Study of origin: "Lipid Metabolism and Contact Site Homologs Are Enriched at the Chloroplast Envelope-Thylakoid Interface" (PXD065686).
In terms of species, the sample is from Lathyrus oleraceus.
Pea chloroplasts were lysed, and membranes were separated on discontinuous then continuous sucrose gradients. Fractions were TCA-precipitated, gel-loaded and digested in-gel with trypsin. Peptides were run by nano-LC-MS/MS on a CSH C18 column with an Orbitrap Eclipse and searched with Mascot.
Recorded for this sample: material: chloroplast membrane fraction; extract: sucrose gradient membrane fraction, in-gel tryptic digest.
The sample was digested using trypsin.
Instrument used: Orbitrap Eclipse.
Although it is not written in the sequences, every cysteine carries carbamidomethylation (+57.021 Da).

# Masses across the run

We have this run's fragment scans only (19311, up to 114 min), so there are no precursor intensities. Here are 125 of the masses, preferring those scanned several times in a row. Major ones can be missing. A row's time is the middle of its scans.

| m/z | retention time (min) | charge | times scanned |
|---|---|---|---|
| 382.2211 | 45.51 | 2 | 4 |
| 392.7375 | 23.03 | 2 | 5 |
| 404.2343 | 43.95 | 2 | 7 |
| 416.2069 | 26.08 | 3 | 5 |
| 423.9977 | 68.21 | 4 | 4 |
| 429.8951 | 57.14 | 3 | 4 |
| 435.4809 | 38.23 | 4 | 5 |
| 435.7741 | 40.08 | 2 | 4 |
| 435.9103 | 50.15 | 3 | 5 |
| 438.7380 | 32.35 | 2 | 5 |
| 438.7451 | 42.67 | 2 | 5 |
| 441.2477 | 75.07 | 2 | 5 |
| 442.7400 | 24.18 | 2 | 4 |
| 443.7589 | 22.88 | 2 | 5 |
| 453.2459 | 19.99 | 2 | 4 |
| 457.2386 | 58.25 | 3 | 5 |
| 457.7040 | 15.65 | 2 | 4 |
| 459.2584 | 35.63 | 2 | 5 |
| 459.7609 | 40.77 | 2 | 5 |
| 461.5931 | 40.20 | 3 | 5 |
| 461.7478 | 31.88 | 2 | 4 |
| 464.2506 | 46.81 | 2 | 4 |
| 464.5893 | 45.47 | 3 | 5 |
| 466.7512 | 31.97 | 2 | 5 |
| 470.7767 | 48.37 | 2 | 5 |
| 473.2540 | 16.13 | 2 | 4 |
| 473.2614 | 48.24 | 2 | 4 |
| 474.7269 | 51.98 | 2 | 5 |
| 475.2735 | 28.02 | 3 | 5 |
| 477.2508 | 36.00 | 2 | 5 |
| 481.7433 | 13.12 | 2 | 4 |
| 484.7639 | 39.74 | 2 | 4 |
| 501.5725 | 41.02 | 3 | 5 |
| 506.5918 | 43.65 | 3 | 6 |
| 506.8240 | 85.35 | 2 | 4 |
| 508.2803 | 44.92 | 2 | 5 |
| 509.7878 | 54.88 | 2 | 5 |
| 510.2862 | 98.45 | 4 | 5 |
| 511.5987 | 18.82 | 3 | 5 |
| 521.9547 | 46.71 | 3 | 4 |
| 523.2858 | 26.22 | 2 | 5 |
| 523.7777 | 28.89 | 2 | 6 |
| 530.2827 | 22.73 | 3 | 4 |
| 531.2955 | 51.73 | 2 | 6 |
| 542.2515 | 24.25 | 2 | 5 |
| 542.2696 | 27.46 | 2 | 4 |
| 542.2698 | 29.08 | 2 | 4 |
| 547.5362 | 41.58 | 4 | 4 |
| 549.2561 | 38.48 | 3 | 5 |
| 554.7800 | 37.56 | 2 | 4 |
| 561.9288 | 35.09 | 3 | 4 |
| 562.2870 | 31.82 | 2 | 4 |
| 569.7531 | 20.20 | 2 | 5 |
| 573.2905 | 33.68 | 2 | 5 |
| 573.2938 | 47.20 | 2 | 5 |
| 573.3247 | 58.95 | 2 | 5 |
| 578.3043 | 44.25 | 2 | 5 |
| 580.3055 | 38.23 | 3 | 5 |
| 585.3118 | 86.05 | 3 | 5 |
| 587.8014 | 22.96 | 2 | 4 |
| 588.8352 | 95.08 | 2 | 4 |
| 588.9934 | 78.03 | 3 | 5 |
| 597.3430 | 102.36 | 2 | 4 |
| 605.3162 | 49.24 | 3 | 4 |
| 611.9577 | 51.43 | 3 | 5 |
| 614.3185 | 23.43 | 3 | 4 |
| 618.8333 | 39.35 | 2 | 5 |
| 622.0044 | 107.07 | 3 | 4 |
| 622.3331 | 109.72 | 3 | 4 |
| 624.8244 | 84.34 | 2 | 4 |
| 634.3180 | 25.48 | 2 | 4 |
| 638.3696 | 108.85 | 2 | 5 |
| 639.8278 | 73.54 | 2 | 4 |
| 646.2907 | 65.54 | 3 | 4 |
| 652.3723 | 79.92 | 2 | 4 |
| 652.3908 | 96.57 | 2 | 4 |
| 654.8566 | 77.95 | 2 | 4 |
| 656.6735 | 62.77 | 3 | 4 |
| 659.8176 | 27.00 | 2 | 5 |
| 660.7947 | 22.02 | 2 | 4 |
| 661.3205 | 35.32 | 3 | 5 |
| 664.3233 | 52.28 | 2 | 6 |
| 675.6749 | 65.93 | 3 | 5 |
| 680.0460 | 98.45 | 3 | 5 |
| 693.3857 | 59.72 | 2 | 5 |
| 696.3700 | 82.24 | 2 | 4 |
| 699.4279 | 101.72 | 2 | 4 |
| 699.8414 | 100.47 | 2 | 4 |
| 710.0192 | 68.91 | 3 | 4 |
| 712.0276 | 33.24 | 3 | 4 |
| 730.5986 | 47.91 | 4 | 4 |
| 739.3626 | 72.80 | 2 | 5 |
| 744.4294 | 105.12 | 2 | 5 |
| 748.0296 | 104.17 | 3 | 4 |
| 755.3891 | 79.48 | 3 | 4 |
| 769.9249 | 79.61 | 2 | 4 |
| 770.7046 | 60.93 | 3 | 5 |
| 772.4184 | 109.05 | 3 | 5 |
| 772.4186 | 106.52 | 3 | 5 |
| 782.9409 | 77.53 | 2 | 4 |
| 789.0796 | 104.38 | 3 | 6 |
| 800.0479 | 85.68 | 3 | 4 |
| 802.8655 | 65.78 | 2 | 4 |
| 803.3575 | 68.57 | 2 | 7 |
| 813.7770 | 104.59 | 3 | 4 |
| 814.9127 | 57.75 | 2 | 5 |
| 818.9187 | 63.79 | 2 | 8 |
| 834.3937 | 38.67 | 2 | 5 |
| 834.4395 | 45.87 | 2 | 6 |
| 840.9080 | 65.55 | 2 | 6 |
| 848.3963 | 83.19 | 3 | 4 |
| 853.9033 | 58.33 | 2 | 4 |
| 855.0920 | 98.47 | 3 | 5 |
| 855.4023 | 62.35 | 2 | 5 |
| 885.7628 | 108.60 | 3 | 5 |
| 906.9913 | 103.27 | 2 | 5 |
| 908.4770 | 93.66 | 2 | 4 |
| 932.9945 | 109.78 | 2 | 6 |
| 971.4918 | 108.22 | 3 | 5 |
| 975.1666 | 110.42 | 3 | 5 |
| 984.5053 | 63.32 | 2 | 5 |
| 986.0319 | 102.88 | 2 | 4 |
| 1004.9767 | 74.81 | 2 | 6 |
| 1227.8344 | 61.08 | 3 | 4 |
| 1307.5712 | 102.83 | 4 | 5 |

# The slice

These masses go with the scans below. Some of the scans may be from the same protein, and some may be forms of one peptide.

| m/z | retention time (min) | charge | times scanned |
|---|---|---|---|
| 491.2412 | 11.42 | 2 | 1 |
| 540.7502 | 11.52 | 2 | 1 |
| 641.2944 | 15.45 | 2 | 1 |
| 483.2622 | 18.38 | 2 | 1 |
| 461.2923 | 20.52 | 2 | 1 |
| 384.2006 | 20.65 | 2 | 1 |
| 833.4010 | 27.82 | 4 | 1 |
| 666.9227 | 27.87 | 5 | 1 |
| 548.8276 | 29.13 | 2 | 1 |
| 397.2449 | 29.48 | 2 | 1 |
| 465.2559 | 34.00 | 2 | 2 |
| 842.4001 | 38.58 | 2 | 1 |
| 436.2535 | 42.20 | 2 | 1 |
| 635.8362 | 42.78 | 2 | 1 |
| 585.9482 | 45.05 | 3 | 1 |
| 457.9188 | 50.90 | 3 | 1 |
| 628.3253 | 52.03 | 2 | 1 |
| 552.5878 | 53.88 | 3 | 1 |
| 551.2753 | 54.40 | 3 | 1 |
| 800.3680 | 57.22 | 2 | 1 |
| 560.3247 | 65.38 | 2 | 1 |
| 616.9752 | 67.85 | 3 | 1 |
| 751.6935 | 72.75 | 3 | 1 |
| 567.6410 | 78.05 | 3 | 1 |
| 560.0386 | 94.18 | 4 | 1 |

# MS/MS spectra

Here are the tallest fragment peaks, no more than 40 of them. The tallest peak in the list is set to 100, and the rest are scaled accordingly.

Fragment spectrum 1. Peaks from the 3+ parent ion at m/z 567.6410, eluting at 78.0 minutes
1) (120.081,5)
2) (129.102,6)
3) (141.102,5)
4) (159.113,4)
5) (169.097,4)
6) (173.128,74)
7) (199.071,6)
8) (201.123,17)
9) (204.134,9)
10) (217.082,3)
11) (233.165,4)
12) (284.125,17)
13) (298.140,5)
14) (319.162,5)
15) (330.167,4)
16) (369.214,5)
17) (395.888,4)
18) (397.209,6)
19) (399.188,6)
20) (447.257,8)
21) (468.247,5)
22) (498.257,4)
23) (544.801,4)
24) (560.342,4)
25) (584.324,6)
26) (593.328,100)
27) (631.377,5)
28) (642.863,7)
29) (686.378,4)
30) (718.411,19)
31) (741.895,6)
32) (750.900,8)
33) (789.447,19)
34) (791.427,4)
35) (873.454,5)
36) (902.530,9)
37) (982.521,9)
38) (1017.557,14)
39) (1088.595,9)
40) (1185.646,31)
Ions assigned: 129.102 y1-18 | 141.102 int. PA-28 | 169.097 int. PA | 173.128 a2 | 199.071 int. ES-18 | 201.123 b2 | 204.134 y2 | 217.082 int. ES | 284.125 int. PAD | 319.162 y3 | 330.167 b3 | 397.209 int. PADL | 399.188 b4-18 | 447.257 y4 | 468.247 int. PADLA | 498.257 b5-18 | 544.801 y11^2 | 560.342 y5 | 584.324 y12-18^2 | 593.328 y12^2 | 631.377 y6 | 642.863 y13^2 | 686.378 y14^2 | 718.411 y7 | 741.895 y15-18^2 | 750.900 y15^2 | 789.447 y8 | 902.530 y9 | 1017.557 y10 | 1088.595 y11 | 1185.646 y12
Ranked matches:
1. SLESVPADLASAIKDGK	0.99

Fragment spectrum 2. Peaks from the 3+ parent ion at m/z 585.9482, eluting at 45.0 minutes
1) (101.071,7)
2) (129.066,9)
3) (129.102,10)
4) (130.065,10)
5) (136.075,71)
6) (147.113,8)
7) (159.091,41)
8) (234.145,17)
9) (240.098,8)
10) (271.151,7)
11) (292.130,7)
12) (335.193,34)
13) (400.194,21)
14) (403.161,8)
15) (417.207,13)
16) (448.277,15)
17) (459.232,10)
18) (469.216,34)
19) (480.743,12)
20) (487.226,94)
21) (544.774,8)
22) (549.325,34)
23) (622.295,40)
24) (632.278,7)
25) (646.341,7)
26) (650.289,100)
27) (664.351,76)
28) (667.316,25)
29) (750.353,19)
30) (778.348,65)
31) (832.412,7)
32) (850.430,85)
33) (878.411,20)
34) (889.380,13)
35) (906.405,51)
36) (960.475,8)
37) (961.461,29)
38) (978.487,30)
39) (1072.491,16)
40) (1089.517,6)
Ions assigned: 101.071 immonium Q | 129.102 y1-18 | 136.075 immonium Y | 147.113 y1 | 234.145 y2 | 271.151 b2 | 292.130 int. YQ | 335.193 y3 | 400.194 b3 | 403.161 int. WDT | 417.207 y7-17^2 | 448.277 y4 | 459.232 a4 | 469.216 b4-18 | 480.743 y8-18^2 | 487.226 b4 | 544.774 y9-18^2 | 549.325 y5 | 622.295 a5 | 632.278 b5-18 | 646.341 y6-18 | 650.289 b5 | 664.351 y6 | 750.353 a6 | 778.348 b6 | 850.430 y7 | 878.411 a7 | 889.380 b7-17 | 906.405 b7 | 960.475 y8-18 | 961.461 y8-17 | 978.487 y8 | 1089.517 y9-17
Ranked matches:
1. RNESYQQWDTLTSK	0.99

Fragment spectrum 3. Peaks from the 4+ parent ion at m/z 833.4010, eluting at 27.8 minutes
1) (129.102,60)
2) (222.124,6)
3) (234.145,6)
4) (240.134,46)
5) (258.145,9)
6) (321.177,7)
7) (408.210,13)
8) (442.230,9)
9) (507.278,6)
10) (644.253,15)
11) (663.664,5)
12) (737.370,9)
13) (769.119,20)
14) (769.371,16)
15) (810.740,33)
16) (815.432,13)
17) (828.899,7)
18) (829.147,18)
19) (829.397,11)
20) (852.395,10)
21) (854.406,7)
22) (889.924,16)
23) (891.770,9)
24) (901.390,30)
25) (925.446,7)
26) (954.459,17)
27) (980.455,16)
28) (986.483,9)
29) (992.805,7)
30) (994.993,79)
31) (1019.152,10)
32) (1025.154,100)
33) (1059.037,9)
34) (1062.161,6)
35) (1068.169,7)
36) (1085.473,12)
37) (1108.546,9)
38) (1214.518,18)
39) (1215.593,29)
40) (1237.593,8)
Ions assigned: 129.102 y1-18 | 234.145 y2 | 240.134 b2-18 | 258.145 b2 | 321.177 y3 | 408.210 y4 | 442.230 int. PSEK | 507.278 y5 | 663.664 y18^3 | 737.370 y7 | 769.119 y29^4 | 769.371 y29^4+i | 810.740 y22^3 | 828.899 p-18^4 | 829.147 p-17^4 | 829.397 p-17^4+i | 852.395 y8 | 854.406 y15^2 | 889.924 y16^2 | 891.770 y25^3 | 901.390 b9 | 925.446 y26^3 | 954.459 y27^3 | 980.455 y9 | 986.483 y18-17^2 | 992.805 y28^3 | 994.993 y18^2 | 1025.154 y29^3 | 1059.037 y19^2 | 1062.161 b30^3 | 1068.169 y30^3 | 1085.473 b11 | 1108.546 y10 | 1214.518 b12 | 1215.593 y22^2 | 1237.593 y11
Ranked matches:
1. KEPDSTGGEPSEKPIAVNEQEKQDTEVSSSK	0.99

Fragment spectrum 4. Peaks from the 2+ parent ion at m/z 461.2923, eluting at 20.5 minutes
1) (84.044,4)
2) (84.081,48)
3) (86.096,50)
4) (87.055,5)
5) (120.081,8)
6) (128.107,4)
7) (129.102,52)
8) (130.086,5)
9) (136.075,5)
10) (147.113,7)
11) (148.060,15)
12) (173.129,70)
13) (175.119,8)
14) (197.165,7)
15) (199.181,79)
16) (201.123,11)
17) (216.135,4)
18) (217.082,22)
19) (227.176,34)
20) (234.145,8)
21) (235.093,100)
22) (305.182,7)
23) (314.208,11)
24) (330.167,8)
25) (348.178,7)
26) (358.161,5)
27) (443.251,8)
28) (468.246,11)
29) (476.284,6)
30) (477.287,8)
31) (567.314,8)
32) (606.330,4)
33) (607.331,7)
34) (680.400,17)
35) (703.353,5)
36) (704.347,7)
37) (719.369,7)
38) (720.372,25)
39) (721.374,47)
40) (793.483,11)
Ions assigned: 84.081 immonium K-17 | 86.096 immonium L/I | 129.102 y1-18 | 130.086 y1-17 | 136.075 immonium Y | 147.113 y1 | 216.135 y2-18 | 234.145 y2 | 305.182 y3 | 468.246 y4 | 567.314 y5 | 680.400 y6 | 793.483 y7
Ranked matches:
1. KLLVYASK	0.99

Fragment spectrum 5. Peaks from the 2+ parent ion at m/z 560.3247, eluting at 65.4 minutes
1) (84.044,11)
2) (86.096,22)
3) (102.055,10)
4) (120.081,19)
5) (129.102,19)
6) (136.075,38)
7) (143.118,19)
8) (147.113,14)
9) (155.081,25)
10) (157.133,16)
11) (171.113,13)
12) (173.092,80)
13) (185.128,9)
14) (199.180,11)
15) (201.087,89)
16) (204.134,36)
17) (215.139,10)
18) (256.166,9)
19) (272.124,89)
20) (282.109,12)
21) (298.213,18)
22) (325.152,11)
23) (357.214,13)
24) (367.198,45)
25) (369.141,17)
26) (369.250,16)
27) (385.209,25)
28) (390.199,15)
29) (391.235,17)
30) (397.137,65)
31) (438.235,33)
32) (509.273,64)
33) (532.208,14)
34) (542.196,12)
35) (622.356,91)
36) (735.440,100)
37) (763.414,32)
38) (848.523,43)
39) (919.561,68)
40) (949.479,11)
Ions assigned: 84.044 immonium E-18 | 86.096 immonium L/I | 102.055 immonium E | 129.102 y1-18 | 136.075 immonium Y | 147.113 y1 | 157.133 int. AL-28 | 173.092 a2 | 185.128 int. AL | 201.087 b2 | 204.134 y2 | 256.166 int. IAA | 272.124 b3 | 298.213 int. ALL | 357.214 a4 | 367.198 y3 | 369.250 int. LIAA | 385.209 b4 | 438.235 y4 | 509.273 y5 | 622.356 y6 | 735.440 y7 | 848.523 y8 | 919.561 y9
Ranked matches:
1. AEALLIAAYGK	0.99

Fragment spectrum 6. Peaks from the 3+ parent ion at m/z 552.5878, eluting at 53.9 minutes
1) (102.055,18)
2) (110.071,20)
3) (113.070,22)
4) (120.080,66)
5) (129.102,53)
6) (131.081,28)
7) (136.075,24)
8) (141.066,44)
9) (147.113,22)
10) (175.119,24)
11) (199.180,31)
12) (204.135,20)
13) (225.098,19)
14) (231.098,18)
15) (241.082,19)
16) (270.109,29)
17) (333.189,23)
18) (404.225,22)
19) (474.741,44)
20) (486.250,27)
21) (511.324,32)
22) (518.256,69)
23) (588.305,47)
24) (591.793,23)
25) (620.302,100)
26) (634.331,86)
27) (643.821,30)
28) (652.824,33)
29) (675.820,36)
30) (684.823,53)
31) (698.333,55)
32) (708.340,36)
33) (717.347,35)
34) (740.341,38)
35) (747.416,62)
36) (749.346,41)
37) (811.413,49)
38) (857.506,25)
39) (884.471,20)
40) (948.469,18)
Ions assigned: 102.055 immonium E | 110.071 immonium H | 120.080 immonium F | 131.081 a2 | 141.066 b2-18 | 175.119 y1 | 225.098 int. SH | 231.098 int. TE | 270.109 b3-18 | 333.189 y3 | 404.225 y4 | 474.741 y8^2 | 518.256 y9^2 | 588.305 y11-64^2 | 591.793 y10^2 | 620.302 y11^2 | 634.331 y6-64 | 652.824 y12-64^2 | 675.820 y12-18^2 | 684.823 y12^2 | 698.333 y6 | 717.347 y13-64^2 | 740.341 y13-18^2 | 747.416 y7-64 | 749.346 y13^2 | 811.413 y7 | 884.471 y8-64 | 948.469 y8
Ranked matches:
1. GTEEGFSHIM[Oxidation]FATGR	0.99

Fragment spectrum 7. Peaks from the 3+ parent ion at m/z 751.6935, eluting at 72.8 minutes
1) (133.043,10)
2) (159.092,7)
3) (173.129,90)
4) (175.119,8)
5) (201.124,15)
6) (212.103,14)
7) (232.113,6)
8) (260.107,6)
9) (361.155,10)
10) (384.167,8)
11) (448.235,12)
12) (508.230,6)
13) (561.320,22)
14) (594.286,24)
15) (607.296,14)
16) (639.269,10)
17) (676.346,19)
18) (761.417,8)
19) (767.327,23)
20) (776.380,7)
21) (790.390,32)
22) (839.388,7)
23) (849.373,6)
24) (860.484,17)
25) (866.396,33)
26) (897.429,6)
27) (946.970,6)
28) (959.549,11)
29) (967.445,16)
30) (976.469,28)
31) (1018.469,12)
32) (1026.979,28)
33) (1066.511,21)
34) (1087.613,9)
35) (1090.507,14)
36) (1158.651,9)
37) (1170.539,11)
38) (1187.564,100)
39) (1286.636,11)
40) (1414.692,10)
Ions assigned: 133.043 immonium C(cam) | 159.092 immonium W | 173.129 a2 | 175.119 y1 | 201.124 b2 | 212.103 int. PN | 232.113 int. VC-28 | 260.107 int. VC | 361.155 b3 | 448.235 y3 | 508.230 int. NQHQ | 561.320 y4 | 594.286 y9^2 | 676.346 y5 | 776.380 y12^2 | 790.390 y6 | 839.388 b7 | 897.429 y14^2 | 946.970 y15^2 | 967.445 b8 | 976.469 y7 | 1018.469 y16-17^2 | 1026.979 y16^2 | 1066.511 b9 | 1090.507 y8 | 1170.539 y9-17 | 1187.564 y9 | 1286.636 y10 | 1414.692 y11
Ranked matches:
1. TVCVNQHQVPNWNDICLR	0.99

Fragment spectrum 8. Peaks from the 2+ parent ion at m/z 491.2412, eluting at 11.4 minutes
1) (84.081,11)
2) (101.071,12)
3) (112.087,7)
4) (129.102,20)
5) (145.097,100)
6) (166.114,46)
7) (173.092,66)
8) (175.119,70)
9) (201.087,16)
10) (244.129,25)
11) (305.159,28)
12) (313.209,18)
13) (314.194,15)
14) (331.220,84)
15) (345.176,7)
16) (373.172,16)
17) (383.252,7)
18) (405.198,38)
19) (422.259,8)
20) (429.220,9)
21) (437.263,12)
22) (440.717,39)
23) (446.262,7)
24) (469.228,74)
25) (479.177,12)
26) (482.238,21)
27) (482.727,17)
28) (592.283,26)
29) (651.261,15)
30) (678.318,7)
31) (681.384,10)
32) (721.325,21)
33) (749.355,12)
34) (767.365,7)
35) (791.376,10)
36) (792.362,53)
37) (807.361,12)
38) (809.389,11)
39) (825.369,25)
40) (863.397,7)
Ions assigned: 112.087 immonium R-17 | 145.097 a2 | 173.092 b2 | 175.119 y1 | 201.087 int. AE | 244.129 b3 | 305.159 y4^2 | 313.209 y2-18 | 314.194 y2-17 | 331.220 y2 | 345.176 a4 | 373.172 b4 | 405.198 y6^2 | 429.220 y3-17 | 440.717 y7^2 | 479.177 int. AEYD | 482.238 p-18^2 | 482.727 p-17^2 | 592.283 y4-17 | 651.261 b6 | 721.325 y5-17 | 791.376 y6-18 | 792.362 y6-17 | 807.361 b7 | 809.389 y6 | 863.397 y7-17
Ranked matches:
1. TAAEYDRR	0.99

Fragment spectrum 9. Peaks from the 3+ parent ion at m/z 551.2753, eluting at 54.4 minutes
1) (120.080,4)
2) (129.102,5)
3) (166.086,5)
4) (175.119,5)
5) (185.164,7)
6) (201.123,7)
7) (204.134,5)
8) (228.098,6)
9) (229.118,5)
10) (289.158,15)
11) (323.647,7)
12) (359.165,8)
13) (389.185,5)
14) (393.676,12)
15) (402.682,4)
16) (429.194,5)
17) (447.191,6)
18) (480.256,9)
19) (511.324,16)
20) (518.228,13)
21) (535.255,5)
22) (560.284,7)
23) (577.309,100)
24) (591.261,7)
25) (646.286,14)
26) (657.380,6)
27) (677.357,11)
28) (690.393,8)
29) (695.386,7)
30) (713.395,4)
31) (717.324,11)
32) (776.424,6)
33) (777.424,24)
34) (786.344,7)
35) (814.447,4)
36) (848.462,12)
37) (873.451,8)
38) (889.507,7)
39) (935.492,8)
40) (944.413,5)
Ions assigned: 120.080 immonium F | 175.119 y1 | 201.123 int. SL | 289.158 y5^2 | 447.191 b4 | 480.256 y4 | 518.228 b5 | 560.284 y5-17 | 577.309 y5 | 646.286 b6 | 690.393 y6 | 717.324 b7 | 777.424 y7 | 786.344 b8-18 | 848.462 y8 | 935.492 y9 | 944.413 b10-18
Ranked matches:
1. VM[Oxidation]EAAQASASLPGTFR	0.99

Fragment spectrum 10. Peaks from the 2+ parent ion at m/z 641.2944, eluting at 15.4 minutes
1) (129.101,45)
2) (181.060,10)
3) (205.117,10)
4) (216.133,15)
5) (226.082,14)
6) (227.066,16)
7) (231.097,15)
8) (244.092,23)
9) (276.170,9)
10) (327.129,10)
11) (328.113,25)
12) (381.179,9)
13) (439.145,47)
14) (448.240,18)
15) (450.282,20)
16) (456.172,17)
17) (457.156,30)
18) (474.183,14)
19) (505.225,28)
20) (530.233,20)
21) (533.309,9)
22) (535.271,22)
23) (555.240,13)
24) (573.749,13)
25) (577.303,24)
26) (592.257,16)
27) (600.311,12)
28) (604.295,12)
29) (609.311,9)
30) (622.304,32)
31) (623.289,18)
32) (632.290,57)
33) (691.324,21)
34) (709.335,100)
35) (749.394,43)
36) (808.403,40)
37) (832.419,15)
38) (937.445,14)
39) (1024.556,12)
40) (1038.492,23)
Ions assigned: 205.117 y2 | 216.133 int. SK | 226.082 b2-18 | 227.066 b2-17 | 231.097 int. TE | 244.092 b2 | 327.129 b3-18 | 328.113 b3-17 | 448.240 y4 | 456.172 b4-18 | 457.156 b4-17 | 474.183 b4 | 530.233 b10-18^2 | 535.271 y5 | 555.240 b5-18 | 573.749 b11-18^2 | 604.295 y6-18 | 622.304 y6 | 632.290 p-18^2 | 691.324 y7-18 | 709.335 y7 | 808.403 y8 | 937.445 y9 | 1038.492 y10
Ranked matches:
1. QDTEVSSSKDSV	0.99

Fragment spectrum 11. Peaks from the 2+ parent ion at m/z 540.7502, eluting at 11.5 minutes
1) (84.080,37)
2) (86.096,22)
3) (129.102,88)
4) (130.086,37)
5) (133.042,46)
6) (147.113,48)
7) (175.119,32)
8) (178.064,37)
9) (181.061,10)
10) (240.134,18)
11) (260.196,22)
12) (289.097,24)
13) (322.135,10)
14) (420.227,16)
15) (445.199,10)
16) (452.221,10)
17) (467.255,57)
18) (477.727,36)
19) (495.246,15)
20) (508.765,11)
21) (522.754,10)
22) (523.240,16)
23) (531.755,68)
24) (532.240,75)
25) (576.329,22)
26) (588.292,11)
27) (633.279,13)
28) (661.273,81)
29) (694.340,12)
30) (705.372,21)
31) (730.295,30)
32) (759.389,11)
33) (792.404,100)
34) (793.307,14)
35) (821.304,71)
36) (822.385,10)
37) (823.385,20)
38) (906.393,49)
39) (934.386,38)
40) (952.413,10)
Ions assigned: 84.080 immonium K-17 | 86.096 immonium L/I | 129.102 y1-18 | 130.086 y1-17 | 133.042 immonium C(cam) | 147.113 y1 | 260.196 y2 | 289.097 int. CQ | 322.135 b5-18^2 | 420.227 y3 | 445.199 b3 | 633.279 a5 | 661.273 b5 | 793.307 a6 | 821.304 b6 | 906.393 a7 | 934.386 b7
Ranked matches:
1. RCQSECLK	0.99

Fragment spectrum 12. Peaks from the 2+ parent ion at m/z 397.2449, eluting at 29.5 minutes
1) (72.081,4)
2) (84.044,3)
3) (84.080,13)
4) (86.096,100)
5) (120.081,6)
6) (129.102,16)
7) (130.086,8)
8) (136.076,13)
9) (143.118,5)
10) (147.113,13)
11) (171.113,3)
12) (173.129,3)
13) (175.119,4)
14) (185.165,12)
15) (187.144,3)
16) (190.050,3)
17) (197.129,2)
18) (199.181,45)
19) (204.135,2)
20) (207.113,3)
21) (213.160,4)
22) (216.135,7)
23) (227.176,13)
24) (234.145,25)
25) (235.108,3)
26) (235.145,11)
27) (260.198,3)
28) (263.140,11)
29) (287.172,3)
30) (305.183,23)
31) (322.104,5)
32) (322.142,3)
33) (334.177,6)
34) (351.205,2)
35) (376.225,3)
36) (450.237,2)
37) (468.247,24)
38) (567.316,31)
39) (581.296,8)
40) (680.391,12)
Compared with scan 4, the neutral mass is about 128.09 Da lighter. Shared peaks include that scan's y1, y2, y3, y4, y5 and y6.
Ions assigned: 72.081 immonium V | 84.080 immonium K-17 | 86.096 immonium L/I | 129.102 y1-18 | 130.086 y1-17 | 136.076 immonium Y | 147.113 y1 | 185.165 int. LV-28 | 199.181 a2 | 207.113 int. YA-28 | 213.160 int. LV | 216.135 y2-18 | 227.176 b2 | 234.145 y2 | 235.108 int. YA | 235.145 int. VY-28 | 263.140 int. VY | 287.172 y3-18 | 305.183 y3 | 322.142 int. YAS | 334.177 int. VYA | 376.225 int. LVY | 450.237 y4-18 | 468.247 y4 | 567.316 y5 | 680.391 y6
Ranked matches:
1. LLVYASK	0.99

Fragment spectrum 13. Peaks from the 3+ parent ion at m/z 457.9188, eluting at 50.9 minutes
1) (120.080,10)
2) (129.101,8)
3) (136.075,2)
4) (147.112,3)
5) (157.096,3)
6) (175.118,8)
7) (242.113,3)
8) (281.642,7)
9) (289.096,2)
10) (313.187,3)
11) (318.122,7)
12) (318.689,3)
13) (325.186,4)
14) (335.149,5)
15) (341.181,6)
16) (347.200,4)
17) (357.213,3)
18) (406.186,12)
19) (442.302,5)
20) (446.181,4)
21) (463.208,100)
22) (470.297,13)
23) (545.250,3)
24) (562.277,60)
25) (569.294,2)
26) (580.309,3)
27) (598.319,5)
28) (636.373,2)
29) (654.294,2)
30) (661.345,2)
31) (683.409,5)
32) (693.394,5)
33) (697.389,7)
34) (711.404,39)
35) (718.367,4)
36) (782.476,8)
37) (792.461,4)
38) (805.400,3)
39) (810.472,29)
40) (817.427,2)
Ions assigned: 129.101 int. GV-28 | 157.096 int. GV | 175.118 y1 | 242.113 int. PSG | 281.642 y5^2 | 289.096 int. GAC | 313.187 int. GVVG | 318.122 y2-17 | 318.689 b6-18^2 | 335.149 y2 | 341.181 int. PSGV | 347.200 b7-18^2 | 357.213 b3 | 406.186 y3 | 442.302 a4 | 446.181 y4-17 | 463.208 y4 | 470.297 b4 | 545.250 y5-17 | 562.277 y5 | 636.373 b6-18 | 661.345 y6 | 683.409 a7 | 693.394 b7-18 | 711.404 b7 | 718.367 y7 | 782.476 a8 | 792.461 b8-18 | 805.400 y8 | 810.472 b8
Ranked matches:
1. KLDIPSGVVGACR	0.99

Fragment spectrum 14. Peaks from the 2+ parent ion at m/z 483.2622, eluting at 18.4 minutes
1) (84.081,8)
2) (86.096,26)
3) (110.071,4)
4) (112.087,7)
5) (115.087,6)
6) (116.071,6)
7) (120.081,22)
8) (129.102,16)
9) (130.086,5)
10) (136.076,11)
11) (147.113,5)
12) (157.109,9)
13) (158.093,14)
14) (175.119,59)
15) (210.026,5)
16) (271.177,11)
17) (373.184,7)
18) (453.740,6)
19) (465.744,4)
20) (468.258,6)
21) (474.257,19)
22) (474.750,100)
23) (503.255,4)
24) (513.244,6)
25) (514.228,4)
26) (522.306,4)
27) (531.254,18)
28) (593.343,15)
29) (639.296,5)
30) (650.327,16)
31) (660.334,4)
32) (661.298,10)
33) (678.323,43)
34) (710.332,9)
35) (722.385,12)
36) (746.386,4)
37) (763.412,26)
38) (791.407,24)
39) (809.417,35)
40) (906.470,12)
Ions assigned: 86.096 immonium L/I | 112.087 immonium R-17 | 120.081 immonium F | 157.109 y1-18 | 158.093 y1-17 | 175.119 y1 | 271.177 y2-17 | 373.184 b3 | 474.257 p-18^2 | 474.750 p-17^2 | 503.255 a5 | 513.244 b5-18 | 514.228 b5-17 | 522.306 y4 | 531.254 b5 | 593.343 y5 | 650.327 a6 | 661.298 b6-17 | 678.323 b6 | 722.385 y6 | 763.412 a7 | 791.407 b7 | 809.417 y7
Ranked matches:
1. RSEASFLR	0.99

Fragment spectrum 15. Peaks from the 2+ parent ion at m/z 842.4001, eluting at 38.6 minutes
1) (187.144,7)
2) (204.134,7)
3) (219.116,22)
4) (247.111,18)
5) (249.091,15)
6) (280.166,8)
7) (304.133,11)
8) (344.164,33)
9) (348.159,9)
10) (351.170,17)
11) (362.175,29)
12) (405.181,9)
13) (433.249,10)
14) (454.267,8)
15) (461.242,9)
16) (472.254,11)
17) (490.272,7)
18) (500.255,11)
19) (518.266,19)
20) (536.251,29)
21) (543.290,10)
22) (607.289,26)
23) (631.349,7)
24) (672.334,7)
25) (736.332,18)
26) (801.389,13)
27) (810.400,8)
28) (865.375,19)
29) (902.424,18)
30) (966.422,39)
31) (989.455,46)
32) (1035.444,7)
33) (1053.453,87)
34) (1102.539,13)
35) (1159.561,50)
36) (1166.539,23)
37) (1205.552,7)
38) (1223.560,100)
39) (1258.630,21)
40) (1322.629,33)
Ions assigned: 187.144 a2 | 204.134 y2 | 219.116 int. M[Oxidation]V-28 | 247.111 int. M[Oxidation]V | 249.091 int. TM[Oxidation] | 304.133 int. M[Oxidation]VG | 344.164 b3-18 | 348.159 int. TM[Oxidation]V | 351.170 y3 | 362.175 b3 | 405.181 int. TM[Oxidation]VG | 433.249 a4 | 454.267 b5-64 | 461.242 b4 | 472.254 y5-64 | 490.272 a5 | 500.255 b5-18 | 518.266 b5 | 536.251 y5 | 543.290 y6-64 | 607.289 y6 | 631.349 b6 | 672.334 y7-64 | 736.332 y7 | 810.400 p-64^2 | 865.375 y8 | 902.424 y9-64 | 966.422 y9 | 989.455 y10-64 | 1035.444 y10-18 | 1053.453 y10 | 1102.539 y11-64 | 1159.561 y12-64 | 1166.539 y11 | 1223.560 y12 | 1258.630 y13-64 | 1322.629 y13
Ranked matches:
1. ITM[Oxidation]VGLSTEEAGQM[Oxidation]GK	0.99

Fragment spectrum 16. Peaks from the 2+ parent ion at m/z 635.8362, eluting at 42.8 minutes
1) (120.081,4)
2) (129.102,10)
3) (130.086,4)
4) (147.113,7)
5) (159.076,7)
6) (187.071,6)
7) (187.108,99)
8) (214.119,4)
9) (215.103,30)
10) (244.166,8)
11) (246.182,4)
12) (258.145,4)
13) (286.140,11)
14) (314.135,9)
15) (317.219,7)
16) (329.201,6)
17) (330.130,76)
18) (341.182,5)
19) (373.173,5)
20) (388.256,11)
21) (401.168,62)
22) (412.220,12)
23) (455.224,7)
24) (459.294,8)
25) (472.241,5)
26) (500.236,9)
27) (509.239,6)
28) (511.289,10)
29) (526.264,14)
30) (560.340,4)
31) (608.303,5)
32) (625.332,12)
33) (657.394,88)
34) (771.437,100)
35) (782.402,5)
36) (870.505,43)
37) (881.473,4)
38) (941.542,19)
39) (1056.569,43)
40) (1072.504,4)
Ions assigned: 129.102 y1-18 | 130.086 y1-17 | 147.113 y1 | 159.076 int. DA-28 | 187.071 int. DA | 187.108 a2 | 214.119 int. VN | 215.103 b2 | 246.182 y2 | 286.140 int. VDA | 317.219 y3 | 329.201 y7^2 | 330.130 b3 | 341.182 int. PTAA | 373.173 a4 | 388.256 y4 | 401.168 b4 | 412.220 int. VNPT | 459.294 y5 | 472.241 a5 | 500.236 b5 | 511.289 int. PTAAAV | 560.340 y6 | 657.394 y7 | 771.437 y8 | 870.505 y9 | 941.542 y10 | 1056.569 y11
Ranked matches:
1. DVDAVNPTAAAVK	0.99

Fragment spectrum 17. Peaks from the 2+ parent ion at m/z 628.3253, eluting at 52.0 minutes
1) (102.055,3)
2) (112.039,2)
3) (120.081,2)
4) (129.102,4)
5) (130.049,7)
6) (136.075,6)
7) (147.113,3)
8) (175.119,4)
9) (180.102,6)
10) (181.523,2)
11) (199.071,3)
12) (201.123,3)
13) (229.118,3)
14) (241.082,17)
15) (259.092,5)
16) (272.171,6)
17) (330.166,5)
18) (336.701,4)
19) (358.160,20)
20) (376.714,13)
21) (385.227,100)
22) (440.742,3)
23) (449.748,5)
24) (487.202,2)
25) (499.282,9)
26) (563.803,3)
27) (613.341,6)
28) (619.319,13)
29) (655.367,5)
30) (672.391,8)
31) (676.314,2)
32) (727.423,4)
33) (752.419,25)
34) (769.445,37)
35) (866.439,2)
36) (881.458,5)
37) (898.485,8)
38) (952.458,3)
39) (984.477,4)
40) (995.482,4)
Ions assigned: 102.055 a1 | 120.081 immonium F | 130.049 b1 | 175.119 y1 | 201.123 int. EV-28 | 229.118 int. EV | 241.082 b2-18 | 259.092 b2 | 272.171 y2 | 330.166 a3 | 336.701 y5^2 | 358.160 b3 | 376.714 y6-17^2 | 385.227 y6^2 | 440.742 y7-18^2 | 449.748 y7^2 | 487.202 b4 | 499.282 y8^2 | 563.803 y9^2 | 619.319 p-18^2 | 655.367 y5-17 | 672.391 y5 | 752.419 y6-17 | 769.445 y6 | 881.458 y7-17 | 898.485 y7 | 984.477 b8
Ranked matches:
1. [Acetyl]-SEVEPPFRPR	0.99

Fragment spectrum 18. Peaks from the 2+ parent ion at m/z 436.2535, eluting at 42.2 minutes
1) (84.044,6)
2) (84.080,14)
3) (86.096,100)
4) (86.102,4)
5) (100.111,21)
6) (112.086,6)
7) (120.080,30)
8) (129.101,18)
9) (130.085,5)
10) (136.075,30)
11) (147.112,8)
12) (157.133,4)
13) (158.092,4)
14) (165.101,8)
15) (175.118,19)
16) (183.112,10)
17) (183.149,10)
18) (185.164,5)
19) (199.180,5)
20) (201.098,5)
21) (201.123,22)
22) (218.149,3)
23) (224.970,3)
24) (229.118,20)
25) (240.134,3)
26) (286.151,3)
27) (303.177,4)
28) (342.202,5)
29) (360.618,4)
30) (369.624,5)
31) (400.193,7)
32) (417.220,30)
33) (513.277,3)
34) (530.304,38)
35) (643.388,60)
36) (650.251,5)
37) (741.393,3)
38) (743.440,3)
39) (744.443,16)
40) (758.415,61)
Ions assigned: 84.044 immonium Q-17 | 86.096 immonium L/I | 112.086 immonium R-17 | 158.092 y1-17 | 175.118 y1 | 201.123 a2 | 229.118 b2 | 286.151 y2-17 | 303.177 y2 | 342.202 b3 | 400.193 y3-17 | 417.220 y3 | 513.277 y4-17 | 530.304 y4 | 643.388 y5 | 741.393 y6-17 | 758.415 y6
Ranked matches:
1. IDLLNQR	0.99

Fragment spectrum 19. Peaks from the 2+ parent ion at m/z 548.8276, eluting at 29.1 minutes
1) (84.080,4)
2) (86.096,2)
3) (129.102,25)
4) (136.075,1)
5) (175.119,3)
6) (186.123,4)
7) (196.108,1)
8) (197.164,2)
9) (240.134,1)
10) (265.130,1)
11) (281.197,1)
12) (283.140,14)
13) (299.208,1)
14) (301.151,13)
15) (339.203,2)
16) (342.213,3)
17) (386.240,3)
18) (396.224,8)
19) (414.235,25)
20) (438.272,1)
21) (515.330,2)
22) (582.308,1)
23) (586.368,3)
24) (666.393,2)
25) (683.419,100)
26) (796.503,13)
Ions assigned: 84.080 immonium K-17 | 86.096 immonium L/I | 175.119 y1 | 186.123 int. GK | 240.134 int. PAA | 283.140 b3-18 | 299.208 int. GKI | 301.151 b3 | 339.203 int. PAAV | 342.213 y7^2 | 386.240 a4 | 396.224 b4-18 | 414.235 b4 | 438.272 int. PAAVV | 515.330 y5 | 586.368 y6 | 666.393 y7-17 | 683.419 y7 | 796.503 y8
Ranked matches:
1. DGKIPAAVVAR	0.99

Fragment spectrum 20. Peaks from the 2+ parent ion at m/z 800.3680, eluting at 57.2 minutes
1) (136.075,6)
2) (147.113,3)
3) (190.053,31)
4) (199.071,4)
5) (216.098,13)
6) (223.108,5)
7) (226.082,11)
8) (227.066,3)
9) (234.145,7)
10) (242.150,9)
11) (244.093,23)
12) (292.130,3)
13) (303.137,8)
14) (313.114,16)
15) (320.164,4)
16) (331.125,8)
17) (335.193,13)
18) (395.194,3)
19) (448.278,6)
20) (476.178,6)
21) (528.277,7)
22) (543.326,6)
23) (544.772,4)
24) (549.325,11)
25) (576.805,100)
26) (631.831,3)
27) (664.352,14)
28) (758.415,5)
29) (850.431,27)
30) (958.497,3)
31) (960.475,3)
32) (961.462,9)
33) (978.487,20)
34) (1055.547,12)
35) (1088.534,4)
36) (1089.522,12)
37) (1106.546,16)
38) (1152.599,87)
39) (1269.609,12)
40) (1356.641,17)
Relative to scan 2, the neutral mass is about 156.10 Da lighter. Recurring here: scan 2's y1, y2, y3, y4, y5, y6, y7 and y8. Shifted by that mass: that scan's b3 to 244.093 (b2 here), b4 to 331.125 (b3 here).
Ions assigned: 136.075 immonium Y | 147.113 y1 | 216.098 a2 | 226.082 b2-18 | 227.066 b2-17 | 234.145 y2 | 244.093 b2 | 292.130 int. YQ | 313.114 b3-18 | 331.125 b3 | 335.193 y3 | 448.278 y4 | 476.178 b4-18 | 544.772 y9-18^2 | 549.325 y5 | 664.352 y6 | 850.431 y7 | 960.475 y8-18 | 961.462 y8-17 | 978.487 y8 | 1088.534 y9-18 | 1089.522 y9-17 | 1106.546 y9 | 1269.609 y10 | 1356.641 y11
Ranked matches:
1. NESYQQWDTLTSK	0.99

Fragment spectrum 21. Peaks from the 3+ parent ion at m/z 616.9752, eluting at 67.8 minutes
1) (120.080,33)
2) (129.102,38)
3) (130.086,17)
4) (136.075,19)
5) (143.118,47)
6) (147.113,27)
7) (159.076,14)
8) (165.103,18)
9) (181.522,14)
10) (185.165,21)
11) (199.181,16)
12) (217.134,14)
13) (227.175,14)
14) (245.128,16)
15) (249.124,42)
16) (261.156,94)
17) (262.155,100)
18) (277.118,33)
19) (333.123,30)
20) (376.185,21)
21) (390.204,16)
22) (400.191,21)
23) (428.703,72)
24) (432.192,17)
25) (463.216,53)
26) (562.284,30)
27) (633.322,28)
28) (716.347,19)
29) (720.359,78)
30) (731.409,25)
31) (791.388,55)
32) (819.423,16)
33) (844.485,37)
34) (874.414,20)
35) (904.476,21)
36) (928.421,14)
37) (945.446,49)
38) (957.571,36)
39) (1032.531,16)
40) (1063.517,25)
Ions assigned: none made
Ranked matches: none found

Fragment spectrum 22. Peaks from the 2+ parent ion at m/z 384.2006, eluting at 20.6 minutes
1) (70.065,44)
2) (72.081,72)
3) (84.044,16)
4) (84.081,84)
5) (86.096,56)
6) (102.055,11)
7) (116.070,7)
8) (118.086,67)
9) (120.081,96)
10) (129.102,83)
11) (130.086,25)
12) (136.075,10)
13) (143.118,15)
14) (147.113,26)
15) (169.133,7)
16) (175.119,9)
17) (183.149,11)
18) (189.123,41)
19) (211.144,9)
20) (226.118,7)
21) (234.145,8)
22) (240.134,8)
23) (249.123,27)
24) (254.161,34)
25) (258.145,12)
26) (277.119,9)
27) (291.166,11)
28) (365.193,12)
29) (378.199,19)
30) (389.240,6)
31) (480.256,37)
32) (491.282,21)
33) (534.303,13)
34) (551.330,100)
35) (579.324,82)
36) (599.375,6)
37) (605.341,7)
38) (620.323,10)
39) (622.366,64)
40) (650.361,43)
Ions assigned: 84.044 immonium E-18 | 84.081 immonium K-17 | 86.096 immonium L/I | 102.055 immonium E | 120.081 immonium F | 129.102 y1-18 | 130.086 y1-17 | 147.113 y1 | 234.145 y2 | 240.134 int. LSG-18 | 249.123 a2 | 258.145 int. LSG | 277.119 b2 | 291.166 y3 | 378.199 y4 | 491.282 y5 | 620.323 y6
Ranked matches:
1. FELSGSK	0.95

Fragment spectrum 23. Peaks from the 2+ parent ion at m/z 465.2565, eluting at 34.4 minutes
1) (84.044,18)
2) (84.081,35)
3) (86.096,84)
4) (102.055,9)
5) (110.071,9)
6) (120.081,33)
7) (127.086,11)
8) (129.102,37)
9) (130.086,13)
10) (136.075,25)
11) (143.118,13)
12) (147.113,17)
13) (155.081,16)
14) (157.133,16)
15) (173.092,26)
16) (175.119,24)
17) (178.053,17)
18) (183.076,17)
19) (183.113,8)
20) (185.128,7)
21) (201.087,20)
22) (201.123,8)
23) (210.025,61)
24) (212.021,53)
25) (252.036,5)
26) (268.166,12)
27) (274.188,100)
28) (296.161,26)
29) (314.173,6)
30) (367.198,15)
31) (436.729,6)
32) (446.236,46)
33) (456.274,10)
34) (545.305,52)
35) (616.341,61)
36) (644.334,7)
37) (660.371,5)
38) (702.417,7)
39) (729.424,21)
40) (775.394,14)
Ions assigned: 84.044 immonium E-18 | 86.096 immonium L/I | 102.055 a1 | 157.133 int. AL-28 | 173.092 a2 | 175.119 y1 | 183.076 b2-18 | 185.128 int. AL | 201.087 b2 | 274.188 y2 | 296.161 b3-18 | 314.173 b3 | 367.198 b4-18 | 446.236 y4 | 545.305 y5 | 616.341 y6 | 729.424 y7
Ranked matches:
1. EALAVGDVR	0.99

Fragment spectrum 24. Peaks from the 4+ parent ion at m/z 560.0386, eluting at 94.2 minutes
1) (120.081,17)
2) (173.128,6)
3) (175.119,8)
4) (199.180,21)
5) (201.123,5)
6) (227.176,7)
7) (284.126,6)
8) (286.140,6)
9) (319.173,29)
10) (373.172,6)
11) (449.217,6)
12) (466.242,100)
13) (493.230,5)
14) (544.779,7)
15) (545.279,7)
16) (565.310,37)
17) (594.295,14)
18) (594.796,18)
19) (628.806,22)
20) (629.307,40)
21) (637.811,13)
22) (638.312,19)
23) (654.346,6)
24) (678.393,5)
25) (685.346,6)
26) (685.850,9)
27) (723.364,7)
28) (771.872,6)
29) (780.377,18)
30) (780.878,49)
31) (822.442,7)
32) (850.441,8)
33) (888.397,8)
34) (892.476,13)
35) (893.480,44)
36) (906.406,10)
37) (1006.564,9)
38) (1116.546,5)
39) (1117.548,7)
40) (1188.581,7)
Ions assigned: 120.081 immonium F | 173.128 int. SL-28 | 175.119 y1 | 201.123 int. SL | 284.126 b3-18 | 286.140 int. LGD | 319.173 y3 | 373.172 int. SLGD | 449.217 y4-17 | 466.242 y4 | 493.230 b10-18^2 | 565.310 y5 | 594.295 b12^2 | 594.796 b12^2+i | 628.806 b13-18^2 | 637.811 b13^2 | 638.312 b13^2+i | 678.393 y6 | 685.346 b14-18^2 | 685.850 b14-18^2+i | 780.377 b16^2 | 850.441 y8 | 888.397 b9-18 | 906.406 b9 | 1116.546 b11 | 1117.548 b11+i
Ranked matches:
1. DSVVHGHSSPLASLGDLVFGSR	0.90

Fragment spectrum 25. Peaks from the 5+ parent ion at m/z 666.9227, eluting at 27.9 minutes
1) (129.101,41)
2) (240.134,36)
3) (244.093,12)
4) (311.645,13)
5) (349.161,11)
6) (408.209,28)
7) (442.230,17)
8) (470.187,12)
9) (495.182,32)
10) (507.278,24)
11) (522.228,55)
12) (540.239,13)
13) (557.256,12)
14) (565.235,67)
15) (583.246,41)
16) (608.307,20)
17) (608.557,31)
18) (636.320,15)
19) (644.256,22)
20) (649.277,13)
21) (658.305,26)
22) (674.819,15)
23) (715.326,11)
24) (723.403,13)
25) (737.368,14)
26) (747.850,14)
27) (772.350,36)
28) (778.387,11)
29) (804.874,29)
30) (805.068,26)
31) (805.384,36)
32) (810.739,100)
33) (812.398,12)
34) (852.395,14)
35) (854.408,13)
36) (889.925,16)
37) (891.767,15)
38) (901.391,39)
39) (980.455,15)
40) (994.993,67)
Same neutral mass as scan 3, at another charge and at about the same time. Shared peaks include that scan's y7, y8, y9, y15^2, y16^2, y18^2, y22^3 and y25^3.
Ions assigned: 129.101 y1-18 | 240.134 b2-18 | 244.093 int. NE | 349.161 b7-18^2 | 408.209 y4 | 442.230 int. PSEK | 507.278 y5 | 557.256 b5 | 636.320 y6 | 658.305 b6 | 674.819 y12-17^2 | 715.326 b7 | 737.368 y7 | 747.850 y13^2 | 772.350 b8 | 778.387 y21^3 | 804.874 y14^2 | 810.739 y22^3 | 812.398 b16^2 | 852.395 y8 | 854.408 y15^2 | 889.925 y16^2 | 891.767 y25^3 | 901.391 b9 | 980.455 y9 | 994.993 y18^2
Ranked matches:
1. KEPDSTGGEPSEKPIAVNEQEKQDTEVSSSK	0.99

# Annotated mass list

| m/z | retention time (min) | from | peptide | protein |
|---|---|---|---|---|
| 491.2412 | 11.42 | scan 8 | TAAEYDRR | Protein RETICULATA-RELATED 4 (A0A9D4VSL0) |
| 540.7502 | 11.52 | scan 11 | RCQSECLK | Thionin-like protein (A0A9D4VUF7) |
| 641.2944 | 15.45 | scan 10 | QDTEVSSSKDSV | Sec-independent protein translocase protein TATA, chloroplastic (A0A9D5AZ57) |
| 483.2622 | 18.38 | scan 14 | RSEASFLR | Tic22-like family protein (A0A9D5BIU7) |
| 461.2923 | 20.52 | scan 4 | KLLVYASK | GR |
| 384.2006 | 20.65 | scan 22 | FELSGSK | Holliday junction resolvase moc1 (A0A9D4WZ27) |
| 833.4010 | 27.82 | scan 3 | KEPDSTGGEPSEKPIAVNEQEKQDTEVSSSK | Sec-independent protein translocase protein TATA, chloroplastic (A0A9D5AZ57) |
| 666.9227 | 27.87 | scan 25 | KEPDSTGGEPSEKPIAVNEQEKQDTEVSSSK | Sec-independent protein translocase protein TATA, chloroplastic (A0A9D5AZ57) |
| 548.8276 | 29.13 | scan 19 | DGKIPAAVVAR | Protein RETICULATA-RELATED 4 (A0A9D4VSL0) |
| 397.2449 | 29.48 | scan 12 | LLVYASK | GR |
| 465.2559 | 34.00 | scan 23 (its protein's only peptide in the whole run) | EALAVGDVR | FAD synthase (A0A9D4WHN6) (rests on one peptide) |
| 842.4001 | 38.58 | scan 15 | ITM[Oxidation]VGLSTEEAGQM[Oxidation]GK | Tic22-like family protein (A0A9D5BIU7) |
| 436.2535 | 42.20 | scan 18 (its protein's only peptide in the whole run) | IDLLNQR | Endoplasmic reticulum transmembrane protein (A0A9D4VGC5) (rests on one peptide) |
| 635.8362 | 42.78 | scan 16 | DVDAVNPTAAAVK | Membrane steroid-binding protein 1 (A0A9D4WCW2) |
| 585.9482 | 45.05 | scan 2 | RNESYQQWDTLTSK | Maltose excess protein 1 (A0A9D4VSV7) |
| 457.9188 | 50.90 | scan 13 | KLDIPSGVVGACR | Tic22-like family protein (A0A9D5BIU7) |
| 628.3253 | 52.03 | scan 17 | [Acetyl]-SEVEPPFRPR | Uncharacterized protein (A0A9D4X2J3) |
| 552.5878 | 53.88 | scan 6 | GTEEGFSHIM[Oxidation]FATGR | GR |
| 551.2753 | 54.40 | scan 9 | VM[Oxidation]EAAQASASLPGTFR | Variant 2 (A0A9D4W1M5) |
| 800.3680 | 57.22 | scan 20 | NESYQQWDTLTSK | Maltose excess protein 1 (A0A9D4VSV7) |
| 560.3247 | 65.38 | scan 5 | AEALLIAAYGK | Holliday junction resolvase moc1 (A0A9D4WZ27) |
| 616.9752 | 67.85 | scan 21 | not assigned | - |
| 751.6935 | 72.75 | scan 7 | TVCVNQHQVPNWNDICLR | Thionin-like protein (A0A9D4VUF7) |
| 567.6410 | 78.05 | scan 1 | SLESVPADLASAIKDGK | Protein RETICULATA-RELATED 4 (A0A9D4VSL0) |
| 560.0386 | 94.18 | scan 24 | DSVVHGHSSPLASLGDLVFGSR | Maltose excess protein 1 (A0A9D4VSV7) |

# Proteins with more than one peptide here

- Scans 1, 8 and 19: 3 peptides of Protein RETICULATA-RELATED 4 (KIW84_073881, A0A9D4VSL0). These scans cover residues 114-138 and 183-190 of its 382 residues.
- Scans 2, 20 and 24: 3 peptides of Maltose excess protein 1 (KIW84_075003, A0A9D4VSV7). These scans cover residues 78-91 and 378-399 of its 400 residues.
- Scans 3, 10 and 25: 2 peptides of Sec-independent protein translocase protein TATA, chloroplastic (KIW84_030328, A0A9D5AZ57). These scans cover residues 113-146 of its 146 residues.
- Scans 4, 6 and 12: 3 peptides of Glutathione reductase, chloroplastic/mitochondrial (GR, P27456). These scans cover residues 130-137 and 328-342 of its 552 residues.
- Scans 5 and 22: 2 peptides of Holliday junction resolvase moc1 (KIW84_056715, A0A9D4WZ27). These scans cover residues 211-217 and 247-257 of its 275 residues.
- Scans 7 and 11: 2 peptides of Thionin-like protein (KIW84_075611, A0A9D4VUF7). These scans cover residues 94-119 of its 125 residues.
- Scans 13, 14 and 15: 3 peptides of Tic22-like family protein (KIW84_012783, A0A9D5BIU7). These scans cover residues 165-177, 363-370 and 428-443 of its 508 residues.